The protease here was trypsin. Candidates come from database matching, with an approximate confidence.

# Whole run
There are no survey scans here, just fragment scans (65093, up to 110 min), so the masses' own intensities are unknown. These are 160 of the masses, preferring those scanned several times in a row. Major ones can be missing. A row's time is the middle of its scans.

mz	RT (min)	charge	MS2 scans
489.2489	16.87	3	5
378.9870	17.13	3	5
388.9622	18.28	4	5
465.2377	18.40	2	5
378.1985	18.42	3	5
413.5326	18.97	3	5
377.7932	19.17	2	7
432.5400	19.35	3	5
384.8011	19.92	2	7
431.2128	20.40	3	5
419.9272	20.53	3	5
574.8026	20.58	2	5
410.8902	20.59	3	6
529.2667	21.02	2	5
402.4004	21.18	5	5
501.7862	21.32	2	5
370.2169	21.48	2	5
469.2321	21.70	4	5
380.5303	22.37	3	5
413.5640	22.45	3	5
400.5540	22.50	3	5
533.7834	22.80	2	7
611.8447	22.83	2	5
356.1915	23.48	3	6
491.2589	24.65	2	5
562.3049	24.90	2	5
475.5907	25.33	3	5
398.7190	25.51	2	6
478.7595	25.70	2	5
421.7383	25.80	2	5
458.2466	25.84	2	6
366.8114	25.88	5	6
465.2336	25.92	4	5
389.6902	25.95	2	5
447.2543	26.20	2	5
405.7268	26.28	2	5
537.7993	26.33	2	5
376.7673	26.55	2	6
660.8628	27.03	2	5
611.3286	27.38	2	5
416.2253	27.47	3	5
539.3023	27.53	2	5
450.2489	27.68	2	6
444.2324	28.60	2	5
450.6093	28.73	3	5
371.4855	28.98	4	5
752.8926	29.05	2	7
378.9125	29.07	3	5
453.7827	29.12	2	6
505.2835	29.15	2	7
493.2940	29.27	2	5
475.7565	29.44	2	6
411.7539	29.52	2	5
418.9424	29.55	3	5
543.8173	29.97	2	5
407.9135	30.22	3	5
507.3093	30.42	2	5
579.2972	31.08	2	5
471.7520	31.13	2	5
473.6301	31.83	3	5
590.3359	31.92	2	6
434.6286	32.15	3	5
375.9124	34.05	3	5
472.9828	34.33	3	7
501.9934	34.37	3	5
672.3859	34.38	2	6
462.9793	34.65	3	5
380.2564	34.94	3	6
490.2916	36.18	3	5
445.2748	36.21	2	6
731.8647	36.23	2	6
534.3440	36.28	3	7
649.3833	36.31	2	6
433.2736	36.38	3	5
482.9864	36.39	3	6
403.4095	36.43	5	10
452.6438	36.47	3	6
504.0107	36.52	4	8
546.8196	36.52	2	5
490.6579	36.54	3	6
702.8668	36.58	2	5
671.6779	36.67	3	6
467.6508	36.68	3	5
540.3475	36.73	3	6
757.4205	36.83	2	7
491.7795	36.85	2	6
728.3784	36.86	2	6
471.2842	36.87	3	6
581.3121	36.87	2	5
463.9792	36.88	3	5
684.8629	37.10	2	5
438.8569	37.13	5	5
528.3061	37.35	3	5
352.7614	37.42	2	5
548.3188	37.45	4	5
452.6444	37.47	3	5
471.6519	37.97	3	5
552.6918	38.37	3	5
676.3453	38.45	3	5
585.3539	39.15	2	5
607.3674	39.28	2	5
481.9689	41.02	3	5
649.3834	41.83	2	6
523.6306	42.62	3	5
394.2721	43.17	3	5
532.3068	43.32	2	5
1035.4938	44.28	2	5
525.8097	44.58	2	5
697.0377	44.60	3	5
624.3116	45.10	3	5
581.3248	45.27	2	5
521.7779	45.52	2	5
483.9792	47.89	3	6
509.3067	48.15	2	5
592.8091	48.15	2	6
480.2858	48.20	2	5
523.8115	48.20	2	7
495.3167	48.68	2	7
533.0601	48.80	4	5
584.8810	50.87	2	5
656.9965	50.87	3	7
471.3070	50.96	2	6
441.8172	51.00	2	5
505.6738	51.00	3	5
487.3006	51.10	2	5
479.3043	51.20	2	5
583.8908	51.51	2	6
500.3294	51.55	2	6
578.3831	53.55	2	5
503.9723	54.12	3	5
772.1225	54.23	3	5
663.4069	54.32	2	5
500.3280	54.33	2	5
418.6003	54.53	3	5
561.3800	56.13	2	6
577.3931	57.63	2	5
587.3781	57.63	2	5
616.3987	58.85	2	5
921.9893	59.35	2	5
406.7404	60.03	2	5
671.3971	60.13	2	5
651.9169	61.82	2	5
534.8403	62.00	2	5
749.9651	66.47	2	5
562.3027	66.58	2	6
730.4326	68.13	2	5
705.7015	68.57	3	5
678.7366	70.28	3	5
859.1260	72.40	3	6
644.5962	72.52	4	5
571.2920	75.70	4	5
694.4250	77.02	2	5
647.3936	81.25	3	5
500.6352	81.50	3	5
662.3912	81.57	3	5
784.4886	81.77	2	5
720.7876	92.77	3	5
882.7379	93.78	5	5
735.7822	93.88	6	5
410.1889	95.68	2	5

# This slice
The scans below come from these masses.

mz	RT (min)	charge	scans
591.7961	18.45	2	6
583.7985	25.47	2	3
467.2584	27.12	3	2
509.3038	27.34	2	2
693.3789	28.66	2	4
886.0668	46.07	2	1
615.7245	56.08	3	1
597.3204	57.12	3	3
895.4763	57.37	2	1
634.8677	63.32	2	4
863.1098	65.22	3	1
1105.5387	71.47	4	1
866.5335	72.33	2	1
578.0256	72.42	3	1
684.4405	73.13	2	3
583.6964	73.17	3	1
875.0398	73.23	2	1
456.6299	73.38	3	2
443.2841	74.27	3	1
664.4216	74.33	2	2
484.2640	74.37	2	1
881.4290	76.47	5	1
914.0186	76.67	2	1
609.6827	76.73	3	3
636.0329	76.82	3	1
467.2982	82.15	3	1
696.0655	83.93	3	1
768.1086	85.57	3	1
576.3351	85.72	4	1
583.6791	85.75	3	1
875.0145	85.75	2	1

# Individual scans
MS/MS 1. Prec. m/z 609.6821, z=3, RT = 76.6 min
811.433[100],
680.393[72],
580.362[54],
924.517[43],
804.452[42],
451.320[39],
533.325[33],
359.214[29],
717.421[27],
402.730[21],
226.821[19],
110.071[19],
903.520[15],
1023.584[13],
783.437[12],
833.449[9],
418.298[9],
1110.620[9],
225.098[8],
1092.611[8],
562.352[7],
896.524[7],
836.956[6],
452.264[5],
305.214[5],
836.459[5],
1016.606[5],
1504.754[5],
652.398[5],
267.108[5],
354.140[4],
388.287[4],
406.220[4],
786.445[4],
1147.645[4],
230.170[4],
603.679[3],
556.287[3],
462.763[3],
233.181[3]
Sequences that fit:
1. (+304.21)-LDFMIVSHEK(+304.21): confident, 99%
Explained peaks: imm. H = 110.07, SH internal = 225.10, HE internal = 267.11, tag ion = 305.21, SHE internal = 354.14, y3++ = 359.21, y4++ = 402.73, b1 = 418.30, y1 = 451.32, y5++ = 452.26, b2 = 533.33, y2-H2O = 562.35, y2 = 580.36, parent-H2O+++ = 603.68, a3 = 652.40, b3 = 680.39, y3 = 717.42, a4 = 783.44, y4-H2O = 786.45, y4 = 804.45, b4 = 811.43, a5 = 896.52, y5 = 903.52, b5 = 924.52, y6 = 1016.61, b6 = 1023.58, b7-H2O = 1092.61, b7 = 1110.62, y7 = 1147.65

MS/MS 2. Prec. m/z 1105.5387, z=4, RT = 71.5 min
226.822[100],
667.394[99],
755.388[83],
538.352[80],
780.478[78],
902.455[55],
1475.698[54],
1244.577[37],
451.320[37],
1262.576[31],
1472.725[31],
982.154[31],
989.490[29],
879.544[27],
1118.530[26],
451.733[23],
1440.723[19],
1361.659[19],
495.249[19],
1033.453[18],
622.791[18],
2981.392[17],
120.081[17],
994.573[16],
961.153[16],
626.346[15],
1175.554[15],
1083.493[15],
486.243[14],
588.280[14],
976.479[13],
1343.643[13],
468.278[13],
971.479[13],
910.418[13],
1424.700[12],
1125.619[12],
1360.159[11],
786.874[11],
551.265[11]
Sequences that fit:
1. (+304.21)-YGTEFSEGSVNPPASVK(+304.21)DDEGNEM(+15.99)EMDVIESK(+304.21): probable, 95%
Explained peaks: imm. F = 120.08, y1 = 451.32, b1 = 468.28, y2 = 538.35, b3 = 626.35, y3 = 667.39, b4 = 755.39, y4 = 780.48, y5 = 879.54, b5 = 902.46, b6-H2O = 971.48, y21+++ = 982.15, b6 = 989.49, y6 = 994.57, b7 = 1118.53, y7 = 1125.62, b8 = 1175.55, b9-H2O = 1244.58, b9 = 1262.58, b10-H2O = 1343.64, b10 = 1361.66, y21-CH4SO++ = 1440.72, y21++ = 1472.73, b11 = 1475.70

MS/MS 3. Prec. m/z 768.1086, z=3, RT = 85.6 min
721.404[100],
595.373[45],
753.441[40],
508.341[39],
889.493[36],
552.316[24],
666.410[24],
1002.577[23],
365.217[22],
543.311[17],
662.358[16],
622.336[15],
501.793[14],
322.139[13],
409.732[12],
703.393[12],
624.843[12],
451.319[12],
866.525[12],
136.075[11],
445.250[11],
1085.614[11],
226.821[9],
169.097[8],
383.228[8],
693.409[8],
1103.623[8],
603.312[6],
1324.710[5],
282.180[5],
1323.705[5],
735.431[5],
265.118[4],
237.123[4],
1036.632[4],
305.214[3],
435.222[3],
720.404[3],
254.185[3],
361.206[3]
Sequences that fit:
1. (+304.21)-TESVPAITYGLLSASGK(+304.21): confident, 99%
Explained peaks: imm. Y = 136.08, PA internal = 169.10, TY-CO internal = 237.12, TY internal = 265.12, PAI internal = 282.18, tag ion = 305.21, TYG internal = 322.14, PAIT internal = 383.23, ITYG internal = 435.22, y1 = 451.32, y2 = 508.34, y3 = 595.37, PAITYG internal = 603.31, b3 = 622.34, y4 = 666.41, a4 = 693.41, b4-H2O = 703.39, b4 = 721.40, y5-H2O = 735.43, y5 = 753.44, y6 = 866.53, b6 = 889.49, b7 = 1002.58, y8 = 1036.63, b8-H2O = 1085.61, b8 = 1103.62, b10 = 1323.71, b10 iso1 = 1324.71

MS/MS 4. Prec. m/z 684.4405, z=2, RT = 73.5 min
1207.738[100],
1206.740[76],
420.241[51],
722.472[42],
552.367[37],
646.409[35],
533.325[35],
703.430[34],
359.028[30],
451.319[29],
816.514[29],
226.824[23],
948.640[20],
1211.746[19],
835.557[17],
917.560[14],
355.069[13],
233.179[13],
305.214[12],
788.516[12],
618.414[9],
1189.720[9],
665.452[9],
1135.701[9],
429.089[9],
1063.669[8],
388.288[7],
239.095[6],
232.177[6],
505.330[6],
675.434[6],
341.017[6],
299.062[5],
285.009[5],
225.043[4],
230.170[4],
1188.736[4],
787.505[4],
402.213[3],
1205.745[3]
Sequences that fit:
1. (+304.21)-DLLGITK(+304.21): confident, 99%
Explained peaks: tag ion = 305.21, b1 = 420.24, y1 = 451.32, a2 = 505.33, b2 = 533.33, y2 = 552.37, a3 = 618.41, b3 = 646.41, y3 = 665.45, parent-H2O++ = 675.43, b4 = 703.43, y4 = 722.47, a5 = 788.52, b5 = 816.51, y5 = 835.56, b6 = 917.56, y6 = 948.64

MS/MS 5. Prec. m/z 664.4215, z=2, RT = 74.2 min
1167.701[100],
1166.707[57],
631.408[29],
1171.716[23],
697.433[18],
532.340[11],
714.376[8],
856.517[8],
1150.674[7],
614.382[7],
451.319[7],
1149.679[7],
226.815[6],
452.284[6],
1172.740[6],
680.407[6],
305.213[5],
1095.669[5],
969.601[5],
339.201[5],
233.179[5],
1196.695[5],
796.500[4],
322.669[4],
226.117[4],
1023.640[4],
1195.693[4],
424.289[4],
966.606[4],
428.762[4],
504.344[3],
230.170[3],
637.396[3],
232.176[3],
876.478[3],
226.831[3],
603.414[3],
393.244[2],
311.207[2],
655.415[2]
Sequences that fit:
1. (+304.21)-GGLVPGALLAR: confident, 99%
Explained peaks: PGA internal = 226.12, tag ion = 305.21, PGAL internal = 339.20, PGALL internal = 452.28, a3 = 504.34, b3 = 532.34, a4 = 603.41, b4 = 631.41, parent-H2O++ = 655.42, y7-NH3 = 680.41, y7 = 697.43, y8 = 796.50, b7 = 856.52, y10 = 966.61, b8 = 969.60

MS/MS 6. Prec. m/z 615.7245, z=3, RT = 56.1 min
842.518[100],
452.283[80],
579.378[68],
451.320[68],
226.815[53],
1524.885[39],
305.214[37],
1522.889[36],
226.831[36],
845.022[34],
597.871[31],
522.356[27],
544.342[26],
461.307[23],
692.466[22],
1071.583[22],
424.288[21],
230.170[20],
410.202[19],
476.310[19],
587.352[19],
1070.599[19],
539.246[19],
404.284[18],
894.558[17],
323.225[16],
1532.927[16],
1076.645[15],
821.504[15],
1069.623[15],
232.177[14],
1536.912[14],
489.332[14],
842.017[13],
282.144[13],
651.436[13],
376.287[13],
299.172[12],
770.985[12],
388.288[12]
Sequences that fit: unknown

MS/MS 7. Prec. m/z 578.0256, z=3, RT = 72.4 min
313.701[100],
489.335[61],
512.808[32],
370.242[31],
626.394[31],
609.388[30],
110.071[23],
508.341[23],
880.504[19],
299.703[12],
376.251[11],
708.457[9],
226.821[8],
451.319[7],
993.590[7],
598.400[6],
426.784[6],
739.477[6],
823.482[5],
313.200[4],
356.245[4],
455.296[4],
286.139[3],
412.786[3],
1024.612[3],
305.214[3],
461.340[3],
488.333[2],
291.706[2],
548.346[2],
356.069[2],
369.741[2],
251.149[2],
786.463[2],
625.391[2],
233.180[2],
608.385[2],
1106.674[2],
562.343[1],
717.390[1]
Sequences that fit:
1. (+304.21)-ALHLIGDVTGK(+304.21): confident, 99%
Explained peaks: imm. H = 110.07, LH internal = 251.15, IGD internal = 286.14, tag ion = 305.21, b3++ = 313.70, b4++ = 370.24, b1 = 376.25, b5++ = 426.78, y1 = 451.32, b6++ = 455.30, a2 = 461.34, b2 = 489.34, y2 = 508.34, b7++ = 512.81, b8++ = 562.34, a3 = 598.40, b3-H2O = 608.39, y3 = 609.39, b3 = 626.39, y4 = 708.46, b4 = 739.48, y5 = 823.48, y6 = 880.50, y7 = 993.59, b7 = 1024.61, y8 = 1106.67

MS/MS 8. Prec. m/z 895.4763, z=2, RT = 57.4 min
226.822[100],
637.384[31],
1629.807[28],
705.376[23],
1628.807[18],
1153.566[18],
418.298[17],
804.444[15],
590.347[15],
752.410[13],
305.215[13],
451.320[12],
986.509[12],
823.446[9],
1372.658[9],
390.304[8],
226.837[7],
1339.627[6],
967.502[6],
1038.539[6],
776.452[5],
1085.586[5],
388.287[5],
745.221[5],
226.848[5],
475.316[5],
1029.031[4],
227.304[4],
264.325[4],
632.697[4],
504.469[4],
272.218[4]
Sequences that fit:
1. (+304.21)-IGDDVYAN(+0.98)GEK(+304.21): confident, 99%
Explained peaks: tag ion = 305.22, a1 = 390.30, b1 = 418.30, y1 = 451.32, b2 = 475.32, b3 = 590.35, y3 = 637.38, b4 = 705.38, y4 = 752.41, a5 = 776.45, b5 = 804.44, y5 = 823.45, b6 = 967.50, y6 = 986.51, b7 = 1038.54, y7 = 1085.59, b8 = 1153.57, b10 = 1339.63, y10 = 1372.66

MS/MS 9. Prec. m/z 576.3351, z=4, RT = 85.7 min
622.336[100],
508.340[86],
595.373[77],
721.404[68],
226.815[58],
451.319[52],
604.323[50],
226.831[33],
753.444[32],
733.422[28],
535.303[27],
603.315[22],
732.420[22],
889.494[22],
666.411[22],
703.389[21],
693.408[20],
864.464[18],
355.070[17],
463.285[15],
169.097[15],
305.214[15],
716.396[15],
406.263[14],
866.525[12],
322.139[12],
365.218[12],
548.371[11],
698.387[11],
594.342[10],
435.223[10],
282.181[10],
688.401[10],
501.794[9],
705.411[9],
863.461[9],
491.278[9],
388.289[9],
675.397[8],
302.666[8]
The same neutral mass as scan 3, in a different charge state and at about the same time. Recurring here: that scan's b4, b6, y1, y2, y3, y4, y5 and y6.
Sequences that fit:
1. (+304.21)-TESVPAITYGLLSASGK(+304.21): confident, 99%
Explained peaks: PA internal = 169.10, PAI internal = 282.18, tag ion = 305.21, TYG internal = 322.14, b1 = 406.26, ITYG internal = 435.22, y1 = 451.32, y2 = 508.34, b2 = 535.30, a3 = 594.34, y3 = 595.37, PAITYG internal = 603.32, b3-H2O = 604.32, b3 = 622.34, y4 = 666.41, a4 = 693.41, b4-H2O = 703.39, b4 = 721.40, y5 = 753.44, y6 = 866.53, b6 = 889.49

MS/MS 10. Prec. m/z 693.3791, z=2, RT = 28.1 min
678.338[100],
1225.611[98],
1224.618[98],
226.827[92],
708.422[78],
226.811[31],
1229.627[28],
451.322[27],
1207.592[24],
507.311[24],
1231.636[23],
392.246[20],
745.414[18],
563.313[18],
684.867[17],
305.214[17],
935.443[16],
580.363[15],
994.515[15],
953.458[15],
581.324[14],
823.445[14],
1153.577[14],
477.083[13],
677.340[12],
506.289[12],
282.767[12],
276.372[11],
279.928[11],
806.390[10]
Sequences that fit:
1. (+304.21)-SNGN(+0.98)QEK(+304.21): confident, 99%
Explained peaks: tag ion = 305.21, b1 = 392.25, y1 = 451.32, b2 = 506.29, b3 = 563.31, y2 = 580.36, b4 = 678.34, parent-NH3++ = 684.87, y3 = 708.42, b5 = 806.39, y4 = 823.45, b6 = 935.44, y6 = 994.52

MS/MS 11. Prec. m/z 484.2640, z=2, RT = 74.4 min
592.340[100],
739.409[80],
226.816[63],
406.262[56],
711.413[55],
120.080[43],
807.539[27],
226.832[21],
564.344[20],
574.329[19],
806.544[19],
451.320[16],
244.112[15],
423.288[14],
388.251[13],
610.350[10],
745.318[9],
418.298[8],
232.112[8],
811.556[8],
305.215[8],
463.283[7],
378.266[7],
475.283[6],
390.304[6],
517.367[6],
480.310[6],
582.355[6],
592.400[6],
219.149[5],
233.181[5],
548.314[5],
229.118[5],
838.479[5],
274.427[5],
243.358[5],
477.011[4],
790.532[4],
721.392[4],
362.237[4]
Sequences that fit: unknown

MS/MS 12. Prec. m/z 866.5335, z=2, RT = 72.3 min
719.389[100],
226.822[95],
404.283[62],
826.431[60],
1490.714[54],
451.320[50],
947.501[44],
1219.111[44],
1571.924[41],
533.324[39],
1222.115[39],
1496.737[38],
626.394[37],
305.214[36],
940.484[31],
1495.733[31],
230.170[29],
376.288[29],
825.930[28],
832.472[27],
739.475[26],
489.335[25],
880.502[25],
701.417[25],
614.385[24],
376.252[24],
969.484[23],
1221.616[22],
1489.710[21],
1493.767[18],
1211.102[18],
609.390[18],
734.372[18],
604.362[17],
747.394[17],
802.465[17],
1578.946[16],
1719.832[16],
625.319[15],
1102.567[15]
The same neutral mass as scan 7, in a different charge state and at about the same time. Recurring here: scan 7's b1, b2, b3, b4, y1, y3 and y6.
Sequences that fit:
1. (+304.21)-ALHLIGDVTGK(+304.21): confident, 99%
Explained peaks: tag ion = 305.21, b1 = 376.25, y1 = 451.32, b2 = 489.34, y3 = 609.39, b3 = 626.39, b4 = 739.48, y6 = 880.50

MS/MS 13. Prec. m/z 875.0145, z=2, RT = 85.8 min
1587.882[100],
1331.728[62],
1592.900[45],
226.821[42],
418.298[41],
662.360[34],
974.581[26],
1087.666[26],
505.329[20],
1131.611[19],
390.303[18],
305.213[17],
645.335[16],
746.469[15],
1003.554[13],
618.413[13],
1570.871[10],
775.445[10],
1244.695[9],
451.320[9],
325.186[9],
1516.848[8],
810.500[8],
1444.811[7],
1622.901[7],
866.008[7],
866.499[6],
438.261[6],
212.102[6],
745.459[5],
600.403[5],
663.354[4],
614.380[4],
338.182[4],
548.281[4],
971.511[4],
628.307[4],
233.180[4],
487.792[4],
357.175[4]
Sequences that fit:
1. (+304.21)-ISIQEVIPNIYR: confident, 99%
Explained peaks: PN internal = 212.10, tag ion = 305.21, IPN internal = 325.19, y2 = 338.18, QEV internal = 357.18, a1 = 390.30, b1 = 418.30, b2 = 505.33, y4-NH3 = 548.28, b3-H2O = 600.40, b3 = 618.41, y5-NH3 = 645.34, y5 = 662.36, b4 = 746.47, y6 = 775.45, parent-H2O++ = 866.01, parent-NH3++ = 866.50, b6 = 974.58, y8 = 1003.55, b7 = 1087.67, y9 = 1131.61, y10 = 1244.70, y11 = 1331.73

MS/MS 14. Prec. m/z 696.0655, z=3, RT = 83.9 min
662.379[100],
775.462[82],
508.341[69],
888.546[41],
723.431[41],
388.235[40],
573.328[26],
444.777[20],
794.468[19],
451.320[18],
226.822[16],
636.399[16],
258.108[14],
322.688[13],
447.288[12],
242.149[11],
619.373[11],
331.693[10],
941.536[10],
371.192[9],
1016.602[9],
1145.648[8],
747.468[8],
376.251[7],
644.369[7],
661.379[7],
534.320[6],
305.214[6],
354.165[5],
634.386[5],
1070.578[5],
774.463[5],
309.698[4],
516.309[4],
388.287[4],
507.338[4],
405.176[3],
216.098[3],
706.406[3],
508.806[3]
Sequences that fit:
1. (+304.21)-AASQILQEFASQGK(+304.21): confident, 99%
Explained peaks: SQ internal = 216.10, QI internal = 242.15, QE internal = 258.11, tag ion = 305.21, LQE internal = 371.19, b1 = 376.25, QEF internal = 405.18, b2 = 447.29, y1 = 451.32, y2 = 508.34, b3-H2O = 516.31, b3 = 534.32, y3-NH3 = 619.37, a4 = 634.39, y3 = 636.40, b4-H2O = 644.37, b4 = 662.38, y4-NH3 = 706.41, y4 = 723.43, a5 = 747.47, b5 = 775.46, y5 = 794.47, b6 = 888.55, y6 = 941.54, b7 = 1016.60, y7 = 1070.58, b8 = 1145.65

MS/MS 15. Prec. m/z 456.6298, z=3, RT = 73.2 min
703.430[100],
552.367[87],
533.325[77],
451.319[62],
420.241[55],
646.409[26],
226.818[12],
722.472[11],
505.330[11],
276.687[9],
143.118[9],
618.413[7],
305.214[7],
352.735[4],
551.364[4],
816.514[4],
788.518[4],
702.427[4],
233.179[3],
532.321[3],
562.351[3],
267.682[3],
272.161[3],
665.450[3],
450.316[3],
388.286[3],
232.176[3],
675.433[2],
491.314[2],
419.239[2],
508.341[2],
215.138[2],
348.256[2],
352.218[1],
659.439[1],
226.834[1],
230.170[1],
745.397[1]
The same neutral mass as scan 4, in a different charge state and at about the same time. The peaks in common include scan 4's b2, b3, b4, b5, y1, y2, y3 and y4.
Sequences that fit:
1. (+304.21)-DLLGITK(+304.21): confident, 99%
Explained peaks: IT internal = 215.14, y2-H2O++ = 267.68, GIT internal = 272.16, y2++ = 276.69, tag ion = 305.21, y4-H2O++ = 352.74, b1 = 420.24, y1 = 451.32, a2 = 505.33, b2 = 533.33, y2 = 552.37, a3 = 618.41, b3 = 646.41, y3 = 665.45, a4 = 675.43, b4 = 703.43, y4 = 722.47, a5 = 788.52, b5 = 816.51

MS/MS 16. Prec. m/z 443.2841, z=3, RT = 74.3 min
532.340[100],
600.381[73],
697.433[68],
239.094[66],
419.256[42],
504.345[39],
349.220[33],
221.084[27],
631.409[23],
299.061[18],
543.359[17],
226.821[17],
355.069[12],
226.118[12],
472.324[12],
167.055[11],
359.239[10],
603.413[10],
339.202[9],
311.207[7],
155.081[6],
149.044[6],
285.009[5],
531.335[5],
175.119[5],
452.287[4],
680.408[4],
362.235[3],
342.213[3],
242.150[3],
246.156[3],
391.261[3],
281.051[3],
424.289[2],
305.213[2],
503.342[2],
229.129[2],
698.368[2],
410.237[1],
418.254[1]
The same neutral mass as scan 5, at another charge and at about the same time. Shared peaks include scan 5's b3, b4 and y7.
Sequences that fit:
1. (+304.21)-GGLVPGALLAR: confident, 99%
Explained peaks: PG internal = 155.08, y1 = 175.12, PGA internal = 226.12, y2-NH3 = 229.13, GAL internal = 242.15, y2 = 246.16, tag ion = 305.21, PGAL internal = 339.20, y3-NH3 = 342.21, y7++ = 349.22, y3 = 359.24, b1 = 362.24, a2 = 391.26, b2 = 419.26, PGALL internal = 452.29, y4 = 472.32, a3 = 504.35, b3 = 532.34, y5 = 543.36, y6 = 600.38, a4 = 603.41, b4 = 631.41, y7-NH3 = 680.41, y7 = 697.43

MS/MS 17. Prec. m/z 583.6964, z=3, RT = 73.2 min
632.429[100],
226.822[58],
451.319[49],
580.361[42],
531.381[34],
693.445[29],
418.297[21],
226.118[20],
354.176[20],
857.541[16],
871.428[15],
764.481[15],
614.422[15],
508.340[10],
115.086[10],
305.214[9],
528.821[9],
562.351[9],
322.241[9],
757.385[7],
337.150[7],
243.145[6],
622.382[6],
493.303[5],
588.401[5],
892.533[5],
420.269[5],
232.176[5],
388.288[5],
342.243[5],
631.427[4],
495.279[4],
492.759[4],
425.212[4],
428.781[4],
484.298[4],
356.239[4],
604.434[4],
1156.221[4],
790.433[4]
Sequences that fit:
1. (+304.21)-LLTPQQALEK(+304.21): confident, 99%
Explained peaks: PQ internal = 226.12, tag ion = 305.21, PQQ internal = 354.18, b1 = 418.30, PQQA internal = 425.21, y1 = 451.32, b2 = 531.38, y2-H2O = 562.35, y2 = 580.36, a3 = 604.43, b3-H2O = 614.42, b3 = 632.43, y3 = 693.45, y4 = 764.48, b5 = 857.54, y5 = 892.53

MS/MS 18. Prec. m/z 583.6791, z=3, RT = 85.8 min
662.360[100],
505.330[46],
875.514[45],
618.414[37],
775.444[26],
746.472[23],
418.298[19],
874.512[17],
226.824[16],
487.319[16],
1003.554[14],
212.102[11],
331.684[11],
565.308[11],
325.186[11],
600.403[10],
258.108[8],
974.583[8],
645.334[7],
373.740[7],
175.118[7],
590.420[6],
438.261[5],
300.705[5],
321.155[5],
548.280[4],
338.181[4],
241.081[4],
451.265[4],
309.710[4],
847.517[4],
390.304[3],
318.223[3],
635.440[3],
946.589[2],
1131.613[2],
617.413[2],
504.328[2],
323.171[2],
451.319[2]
The same neutral mass as scan 13, at another charge and at about the same time. The peaks in common include that scan's b3, b4, b6, y2, y5, y6, y8 and y9.
Sequences that fit:
1. (+304.21)-ISIQEVIPNIYR: confident, 99%
Explained peaks: y1 = 175.12, PN internal = 212.10, QE internal = 258.11, y2-NH3 = 321.16, y5-NH3++ = 323.17, IPN internal = 325.19, y5++ = 331.68, y2 = 338.18, a1 = 390.30, b1 = 418.30, y3 = 451.27, b2-H2O = 487.32, b2 = 505.33, y4-NH3 = 548.28, y4 = 565.31, a3 = 590.42, b3-H2O = 600.40, b3 = 618.41, y5-NH3 = 645.33, y5 = 662.36, b4 = 746.47, y6 = 775.44, a5 = 847.52, y7 = 874.51, b5 = 875.51, a6 = 946.59, b6 = 974.58, y8 = 1003.55, y9 = 1131.61

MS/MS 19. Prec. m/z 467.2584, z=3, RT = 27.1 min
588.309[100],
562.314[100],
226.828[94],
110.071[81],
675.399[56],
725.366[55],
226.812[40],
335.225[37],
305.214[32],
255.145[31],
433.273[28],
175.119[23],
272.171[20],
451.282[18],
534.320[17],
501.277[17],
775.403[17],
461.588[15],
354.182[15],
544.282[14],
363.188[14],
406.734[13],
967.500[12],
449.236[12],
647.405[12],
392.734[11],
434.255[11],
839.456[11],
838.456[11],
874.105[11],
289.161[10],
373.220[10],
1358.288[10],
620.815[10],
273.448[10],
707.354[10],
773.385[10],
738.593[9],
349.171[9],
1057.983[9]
Sequences that fit:
1. (+304.21)-QQ(+0.98)LHSQTPR: probable, 95%
Explained peaks: imm. H = 110.07, y1 = 175.12, y2-NH3 = 255.15, y2 = 272.17, tag ion = 305.21, y6-H2O++ = 354.18, y6++ = 363.19, y3 = 373.22, b4++ = 406.73, b1 = 433.27, parent-NH3+++ = 461.59, y4 = 501.28, a2 = 534.32, b2 = 562.31, y5 = 588.31, a3 = 647.41, b3 = 675.40, y6-H2O = 707.35, y6 = 725.37, y7 = 838.46, y7 iso1 = 839.46, y8 = 967.50

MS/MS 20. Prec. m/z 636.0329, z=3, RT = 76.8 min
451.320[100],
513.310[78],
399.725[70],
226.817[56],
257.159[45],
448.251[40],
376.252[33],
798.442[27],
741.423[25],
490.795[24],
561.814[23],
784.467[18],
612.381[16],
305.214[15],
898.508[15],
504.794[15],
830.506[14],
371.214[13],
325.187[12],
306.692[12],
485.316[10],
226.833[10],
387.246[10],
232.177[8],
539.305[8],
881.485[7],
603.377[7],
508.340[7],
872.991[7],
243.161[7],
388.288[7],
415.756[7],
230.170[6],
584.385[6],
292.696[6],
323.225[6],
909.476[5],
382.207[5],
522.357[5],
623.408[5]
Sequences that fit:
1. (+304.21)-AHVEGPLNFWK(+304.21): confident, 99%
Explained peaks: b2++ = 257.16, tag ion = 305.21, b3++ = 306.69, PLN internal = 325.19, b4++ = 371.21, b1 = 376.25, GPLN internal = 382.21, b5++ = 399.73, b6++ = 448.25, y1 = 451.32, a2 = 485.32, b7++ = 504.79, b2 = 513.31, b8++ = 561.81, a3 = 584.39, b3 = 612.38, b4 = 741.42, y3 = 784.47, b5 = 798.44, y4-NH3 = 881.49, y4 = 898.51

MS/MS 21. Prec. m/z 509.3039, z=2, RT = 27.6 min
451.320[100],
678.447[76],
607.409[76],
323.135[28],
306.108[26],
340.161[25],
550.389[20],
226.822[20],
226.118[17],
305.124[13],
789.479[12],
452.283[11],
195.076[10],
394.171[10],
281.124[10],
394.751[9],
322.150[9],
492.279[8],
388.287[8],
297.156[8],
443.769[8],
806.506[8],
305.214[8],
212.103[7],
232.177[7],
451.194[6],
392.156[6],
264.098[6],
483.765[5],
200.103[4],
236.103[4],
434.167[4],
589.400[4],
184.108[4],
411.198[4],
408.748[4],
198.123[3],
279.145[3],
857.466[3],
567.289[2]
Sequences that fit:
1. NPQAGVK(+304.21): confident, 99%
Explained peaks: a2 = 184.11, b2-NH3 = 195.08, PQ-CO internal = 198.12, QA internal = 200.10, b2 = 212.10, PQ internal = 226.12, PQA internal = 297.16, tag ion = 305.21, b3-H2O = 322.15, b3-NH3 = 323.14, b3 = 340.16, b4-NH3 = 394.17, b4 = 411.20, y6-NH3++ = 443.77, b5-NH3 = 451.19, y1 = 451.32, y6++ = 452.28, y2 = 550.39, b6 = 567.29, y3-H2O = 589.40, y3 = 607.41, y4 = 678.45, y5-NH3 = 789.48, y5 = 806.51

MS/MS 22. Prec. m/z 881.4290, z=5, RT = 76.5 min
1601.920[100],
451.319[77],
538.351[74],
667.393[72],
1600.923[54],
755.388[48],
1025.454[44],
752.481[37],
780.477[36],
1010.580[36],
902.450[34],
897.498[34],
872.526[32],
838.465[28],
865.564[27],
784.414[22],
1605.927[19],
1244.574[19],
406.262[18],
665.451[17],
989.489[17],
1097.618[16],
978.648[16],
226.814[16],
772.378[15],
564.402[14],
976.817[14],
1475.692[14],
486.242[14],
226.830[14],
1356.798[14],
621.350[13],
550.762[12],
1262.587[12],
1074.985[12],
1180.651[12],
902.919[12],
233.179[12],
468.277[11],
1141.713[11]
Relative to scan 2, the neutral mass is about 16.02 Da lighter. Recurring here: scan 2's b5, b6, b9, b11, y1, y2, y3 and y4. Moved by the same mass, divided by the ion's charge: scan 2's y21+++ to 976.82.
Sequences that fit:
1. (+304.21)-YGTEFSEGSVNPPASVK(+304.21)DDEGNEMEMDVIESK(+304.21): probable, 90%
Explained peaks: y1 = 451.32, b1 = 468.28, y2 = 538.35, y3 = 667.39, b4 = 755.39, y4 = 780.48, b5 = 902.45, y21+++ = 976.82, b6 = 989.49, b9-H2O = 1244.57, b9 = 1262.59, b11 = 1475.69
Likely also present: (+304.21)-TSQYLLSTLK(+304.21)/2 at m/z 881.53, with y2 = 564.40, b3 = 621.35, y3 = 665.45, y4 = 752.48, b4 = 784.41, y5 = 865.56, b5 = 897.50, y6 = 978.65, b6 = 1010.58, b7 = 1097.62, y7 = 1141.71, y9 = 1356.80

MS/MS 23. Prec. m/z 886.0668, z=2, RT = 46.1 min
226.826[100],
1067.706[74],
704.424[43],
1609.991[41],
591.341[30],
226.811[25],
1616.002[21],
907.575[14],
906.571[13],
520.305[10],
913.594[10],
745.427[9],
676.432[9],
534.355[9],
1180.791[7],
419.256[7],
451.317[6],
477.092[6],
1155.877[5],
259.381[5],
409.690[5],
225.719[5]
Sequences that fit:
1. (+304.21)-NTAIPSK(+304.21)K(+304.21): probable, 85%
Explained peaks: b1 = 419.26, y1 = 451.32, b2 = 520.31, y4++ = 534.36, b3 = 591.34, a4 = 676.43, b4 = 704.42, y4 = 1067.71, y5 = 1180.79

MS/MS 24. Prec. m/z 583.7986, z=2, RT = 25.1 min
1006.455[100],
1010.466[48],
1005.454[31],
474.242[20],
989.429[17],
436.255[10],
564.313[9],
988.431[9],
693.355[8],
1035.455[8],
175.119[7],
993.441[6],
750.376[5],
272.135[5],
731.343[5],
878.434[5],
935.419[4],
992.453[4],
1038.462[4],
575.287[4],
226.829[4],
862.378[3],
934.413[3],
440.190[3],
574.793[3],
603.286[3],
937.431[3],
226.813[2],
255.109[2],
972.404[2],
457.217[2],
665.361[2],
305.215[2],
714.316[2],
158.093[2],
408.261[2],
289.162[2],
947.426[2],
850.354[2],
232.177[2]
Sequences that fit:
1. (+304.21)-MQEGQNR: confident, 99%
Explained peaks: y1-NH3 = 158.09, y1 = 175.12, y2-NH3 = 272.14, y2 = 289.16, tag ion = 305.22, a1 = 408.26, b1 = 436.26, y4-NH3 = 457.22, y4 = 474.24, b2 = 564.31, parent-H2O++ = 574.79, parent-NH3++ = 575.29, y5 = 603.29, a3 = 665.36, b3 = 693.36, y6-NH3 = 714.32, y6 = 731.34, b4 = 750.38, b5 = 878.43

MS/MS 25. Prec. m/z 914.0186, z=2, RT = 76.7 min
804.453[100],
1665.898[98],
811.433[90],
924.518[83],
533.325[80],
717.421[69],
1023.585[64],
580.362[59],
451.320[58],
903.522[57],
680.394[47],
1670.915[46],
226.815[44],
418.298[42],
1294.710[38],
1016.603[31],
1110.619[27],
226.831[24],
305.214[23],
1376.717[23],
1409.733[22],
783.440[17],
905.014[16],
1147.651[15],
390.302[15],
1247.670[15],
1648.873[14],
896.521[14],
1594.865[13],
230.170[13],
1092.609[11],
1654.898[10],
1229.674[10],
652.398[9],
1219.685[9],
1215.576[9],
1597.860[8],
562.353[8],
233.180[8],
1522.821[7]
Same neutral mass as scan 1, in a different charge state and at about the same time. Recurring here: that scan's b7, y1, y2, y3, y4, y5, y6 and y7.
Sequences that fit:
1. (+304.21)-LDFMIVSHEK(+304.21): confident, 99%
Explained peaks: tag ion = 305.21, a1 = 390.30, b1 = 418.30, y1 = 451.32, b2 = 533.33, y2-H2O = 562.35, y2 = 580.36, a3 = 652.40, b3 = 680.39, y3 = 717.42, a4 = 783.44, y4 = 804.45, b4 = 811.43, a5 = 896.52, y5 = 903.52, parent-H2O++ = 905.01, b5 = 924.52, y6 = 1016.60, b6 = 1023.59, b7-H2O = 1092.61, b7 = 1110.62, y7 = 1147.65, a8 = 1219.69, b8-H2O = 1229.67, b8 = 1247.67, y8 = 1294.71, b9 = 1376.72, y9 = 1409.73

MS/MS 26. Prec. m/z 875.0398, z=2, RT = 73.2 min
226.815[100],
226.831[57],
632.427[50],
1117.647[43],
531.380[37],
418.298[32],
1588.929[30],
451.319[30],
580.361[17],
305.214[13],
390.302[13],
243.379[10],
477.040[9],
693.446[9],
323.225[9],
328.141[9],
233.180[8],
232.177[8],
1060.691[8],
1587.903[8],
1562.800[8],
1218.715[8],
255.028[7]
Same neutral mass as scan 17, in a different charge state and at about the same time. Shared peaks include scan 17's b1, b2, b3, y1, y2 and y3.
Sequences that fit:
1. (+304.21)-LLTPQQALEK(+304.21): confident, 99%
Explained peaks: tag ion = 305.21, a1 = 390.30, b1 = 418.30, y1 = 451.32, b2 = 531.38, y2 = 580.36, b3 = 632.43, y3 = 693.45, y7 = 1117.65, y8 = 1218.72

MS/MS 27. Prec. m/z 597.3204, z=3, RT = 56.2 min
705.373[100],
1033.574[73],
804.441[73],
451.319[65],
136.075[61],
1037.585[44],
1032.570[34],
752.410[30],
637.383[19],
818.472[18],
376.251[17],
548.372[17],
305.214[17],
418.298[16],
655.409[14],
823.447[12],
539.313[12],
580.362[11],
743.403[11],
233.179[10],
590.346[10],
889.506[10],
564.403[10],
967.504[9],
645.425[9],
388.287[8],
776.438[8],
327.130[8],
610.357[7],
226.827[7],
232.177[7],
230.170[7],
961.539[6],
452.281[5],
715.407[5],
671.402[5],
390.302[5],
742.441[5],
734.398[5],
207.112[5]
Same neutral mass as scan 8, in a different charge state. Recurring here: scan 8's b3, b4, b5, b6, y1, y3, y4 and y5.
Sequences that fit:
1. (+304.21)-IGDDVYAN(+0.98)GEK(+304.21): confident, 99%
Explained peaks: imm. Y = 136.08, tag ion = 305.21, a1 = 390.30, b1 = 418.30, y1 = 451.32, y2 = 580.36, b3 = 590.35, y3 = 637.38, b4 = 705.37, y4-H2O = 734.40, y4 = 752.41, b5 = 804.44, y5 = 823.45, b6 = 967.50

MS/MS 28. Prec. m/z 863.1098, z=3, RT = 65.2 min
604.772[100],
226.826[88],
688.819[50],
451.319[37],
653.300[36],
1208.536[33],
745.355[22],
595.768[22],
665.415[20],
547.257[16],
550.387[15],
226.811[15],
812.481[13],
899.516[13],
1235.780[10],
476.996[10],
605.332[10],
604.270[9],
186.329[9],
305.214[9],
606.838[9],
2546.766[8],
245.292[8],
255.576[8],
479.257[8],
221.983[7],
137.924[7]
Sequences that fit:
1. (+304.21)-YHTEEEDPALAQSFDVK(+304.21): confident, 99%
Explained peaks: tag ion = 305.21, y1 = 451.32, b6++ = 547.26, y2 = 550.39, b7-H2O++ = 595.77, b7++ = 604.77, b2 = 605.33, b8++ = 653.30, y3 = 665.42, b9++ = 688.82, b10++ = 745.36, y4 = 812.48, y5 = 899.52, b7 = 1208.54

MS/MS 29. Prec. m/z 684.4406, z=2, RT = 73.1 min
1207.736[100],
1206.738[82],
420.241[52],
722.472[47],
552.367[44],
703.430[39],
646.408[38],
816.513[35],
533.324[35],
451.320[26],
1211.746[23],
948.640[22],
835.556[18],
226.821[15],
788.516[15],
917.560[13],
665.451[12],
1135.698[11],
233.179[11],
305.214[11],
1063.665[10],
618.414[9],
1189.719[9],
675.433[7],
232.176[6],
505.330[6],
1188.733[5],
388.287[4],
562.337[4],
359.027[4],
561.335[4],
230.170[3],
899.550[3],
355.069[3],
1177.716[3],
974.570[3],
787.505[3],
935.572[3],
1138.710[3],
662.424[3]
The same precursor as scan 4 and at about the same time. The peaks in common include that scan's b5, b6, y1, y2, y3, y4, y5 and y6.
Sequences that fit:
1. (+304.21)-DLLGITK(+304.21): confident, 99%
Explained peaks: tag ion = 305.21, b1 = 420.24, y1 = 451.32, a2 = 505.33, b2 = 533.32, y2 = 552.37, a3 = 618.41, b3 = 646.41, y3 = 665.45, parent-H2O++ = 675.43, b4 = 703.43, y4 = 722.47, a5 = 788.52, b5 = 816.51, y5 = 835.56, b6-H2O = 899.55, b6 = 917.56, y6 = 948.64

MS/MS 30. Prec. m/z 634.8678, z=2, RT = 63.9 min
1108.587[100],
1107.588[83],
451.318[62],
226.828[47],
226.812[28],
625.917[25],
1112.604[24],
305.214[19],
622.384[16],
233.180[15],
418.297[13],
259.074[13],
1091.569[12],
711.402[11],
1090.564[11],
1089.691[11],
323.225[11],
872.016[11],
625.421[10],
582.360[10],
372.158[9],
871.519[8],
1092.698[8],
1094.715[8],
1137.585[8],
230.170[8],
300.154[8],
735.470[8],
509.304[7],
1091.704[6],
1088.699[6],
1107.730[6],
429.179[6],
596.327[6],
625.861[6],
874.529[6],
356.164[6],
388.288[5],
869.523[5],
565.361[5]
Sequences that fit:
1. (+304.21)-GFLIGGTSGR: probable, 90%
Explained peaks: tag ion = 305.21, b2 = 509.30, b3 = 622.38, parent-H2O++ = 625.86, b4 = 735.47

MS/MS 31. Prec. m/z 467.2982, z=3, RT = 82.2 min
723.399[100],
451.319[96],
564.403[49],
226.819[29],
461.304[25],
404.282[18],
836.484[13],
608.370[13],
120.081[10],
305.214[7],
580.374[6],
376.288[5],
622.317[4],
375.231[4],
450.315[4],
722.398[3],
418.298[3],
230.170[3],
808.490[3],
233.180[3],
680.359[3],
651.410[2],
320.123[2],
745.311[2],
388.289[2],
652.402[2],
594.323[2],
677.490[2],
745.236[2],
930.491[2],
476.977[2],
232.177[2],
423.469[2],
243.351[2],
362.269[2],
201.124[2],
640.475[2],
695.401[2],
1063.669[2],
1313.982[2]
Sequences that fit:
1. (+304.21)-VGFDILK(+304.21): confident, 98%
Explained peaks: imm. F = 120.08, tag ion = 305.21, GFD internal = 320.12, a1 = 376.29, b1 = 404.28, y1 = 451.32, b2 = 461.30, y2 = 564.40, a3 = 580.37, b3 = 608.37, y3 = 677.49, a4 = 695.40, b4 = 723.40, a5 = 808.49, b5 = 836.48

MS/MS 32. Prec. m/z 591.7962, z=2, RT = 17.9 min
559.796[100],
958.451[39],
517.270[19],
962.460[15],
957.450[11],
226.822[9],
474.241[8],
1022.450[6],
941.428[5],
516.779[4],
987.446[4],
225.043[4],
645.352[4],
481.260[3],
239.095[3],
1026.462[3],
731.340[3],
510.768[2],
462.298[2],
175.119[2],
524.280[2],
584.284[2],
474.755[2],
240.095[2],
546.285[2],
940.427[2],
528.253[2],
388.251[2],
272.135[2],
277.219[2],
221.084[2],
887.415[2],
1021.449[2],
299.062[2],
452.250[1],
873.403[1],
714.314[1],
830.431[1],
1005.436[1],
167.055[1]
Against scan 24, this peptide measures about 16.00 Da heavier. The peaks in common include that scan's y1, y4 and y6. Moved by the same mass: that scan's b1 to 452.25.
Sequences that fit:
1. (+304.21)-M(+15.99)QEGQNR: probable, 90%
Explained peaks: y1 = 175.12, y2-NH3 = 272.14, b1 = 452.25, y4 = 474.24, parent-CH4SO++ = 559.80, b3-CH4SO = 645.35, y6-NH3 = 714.31, y6 = 731.34, b5-CH4SO = 830.43

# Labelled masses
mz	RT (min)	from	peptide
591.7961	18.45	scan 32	(+304.21)-M(+15.99)QEGQNR
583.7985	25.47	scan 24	(+304.21)-MQEGQNR
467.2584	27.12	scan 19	(+304.21)-QQ(+0.98)LHSQTPR
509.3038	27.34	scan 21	NPQAGVK(+304.21)
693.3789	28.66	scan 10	(+304.21)-SNGN(+0.98)QEK(+304.21)
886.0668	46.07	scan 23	(+304.21)-NTAIPSK(+304.21)K(+304.21)
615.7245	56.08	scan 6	no label
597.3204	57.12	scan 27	(+304.21)-IGDDVYAN(+0.98)GEK(+304.21)
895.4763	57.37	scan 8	(+304.21)-IGDDVYAN(+0.98)GEK(+304.21)
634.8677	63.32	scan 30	(+304.21)-GFLIGGTSGR
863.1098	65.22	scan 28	(+304.21)-YHTEEEDPALAQSFDVK(+304.21)
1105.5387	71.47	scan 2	(+304.21)-YGTEFSEGSVNPPASVK(+304.21)DDEGNEM(+15.99)EMDVIESK(+304.21)
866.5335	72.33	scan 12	(+304.21)-ALHLIGDVTGK(+304.21)
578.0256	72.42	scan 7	(+304.21)-ALHLIGDVTGK(+304.21)
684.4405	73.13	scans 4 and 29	(+304.21)-DLLGITK(+304.21)
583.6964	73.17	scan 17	(+304.21)-LLTPQQALEK(+304.21)
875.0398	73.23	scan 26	(+304.21)-LLTPQQALEK(+304.21)
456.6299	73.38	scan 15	(+304.21)-DLLGITK(+304.21)
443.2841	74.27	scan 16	(+304.21)-GGLVPGALLAR
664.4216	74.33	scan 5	(+304.21)-GGLVPGALLAR
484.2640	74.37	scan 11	no label
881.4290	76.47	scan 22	(+304.21)-YGTEFSEGSVNPPASVK(+304.21)DDEGNEMEMDVIESK(+304.21)
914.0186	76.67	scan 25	(+304.21)-LDFMIVSHEK(+304.21)
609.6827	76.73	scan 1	(+304.21)-LDFMIVSHEK(+304.21)
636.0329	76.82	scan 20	(+304.21)-AHVEGPLNFWK(+304.21)
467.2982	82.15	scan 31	(+304.21)-VGFDILK(+304.21)
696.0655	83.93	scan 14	(+304.21)-AASQILQEFASQGK(+304.21)
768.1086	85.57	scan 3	(+304.21)-TESVPAITYGLLSASGK(+304.21)
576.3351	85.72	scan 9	(+304.21)-TESVPAITYGLLSASGK(+304.21)
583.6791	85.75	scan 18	(+304.21)-ISIQEVIPNIYR
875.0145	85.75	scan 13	(+304.21)-ISIQEVIPNIYR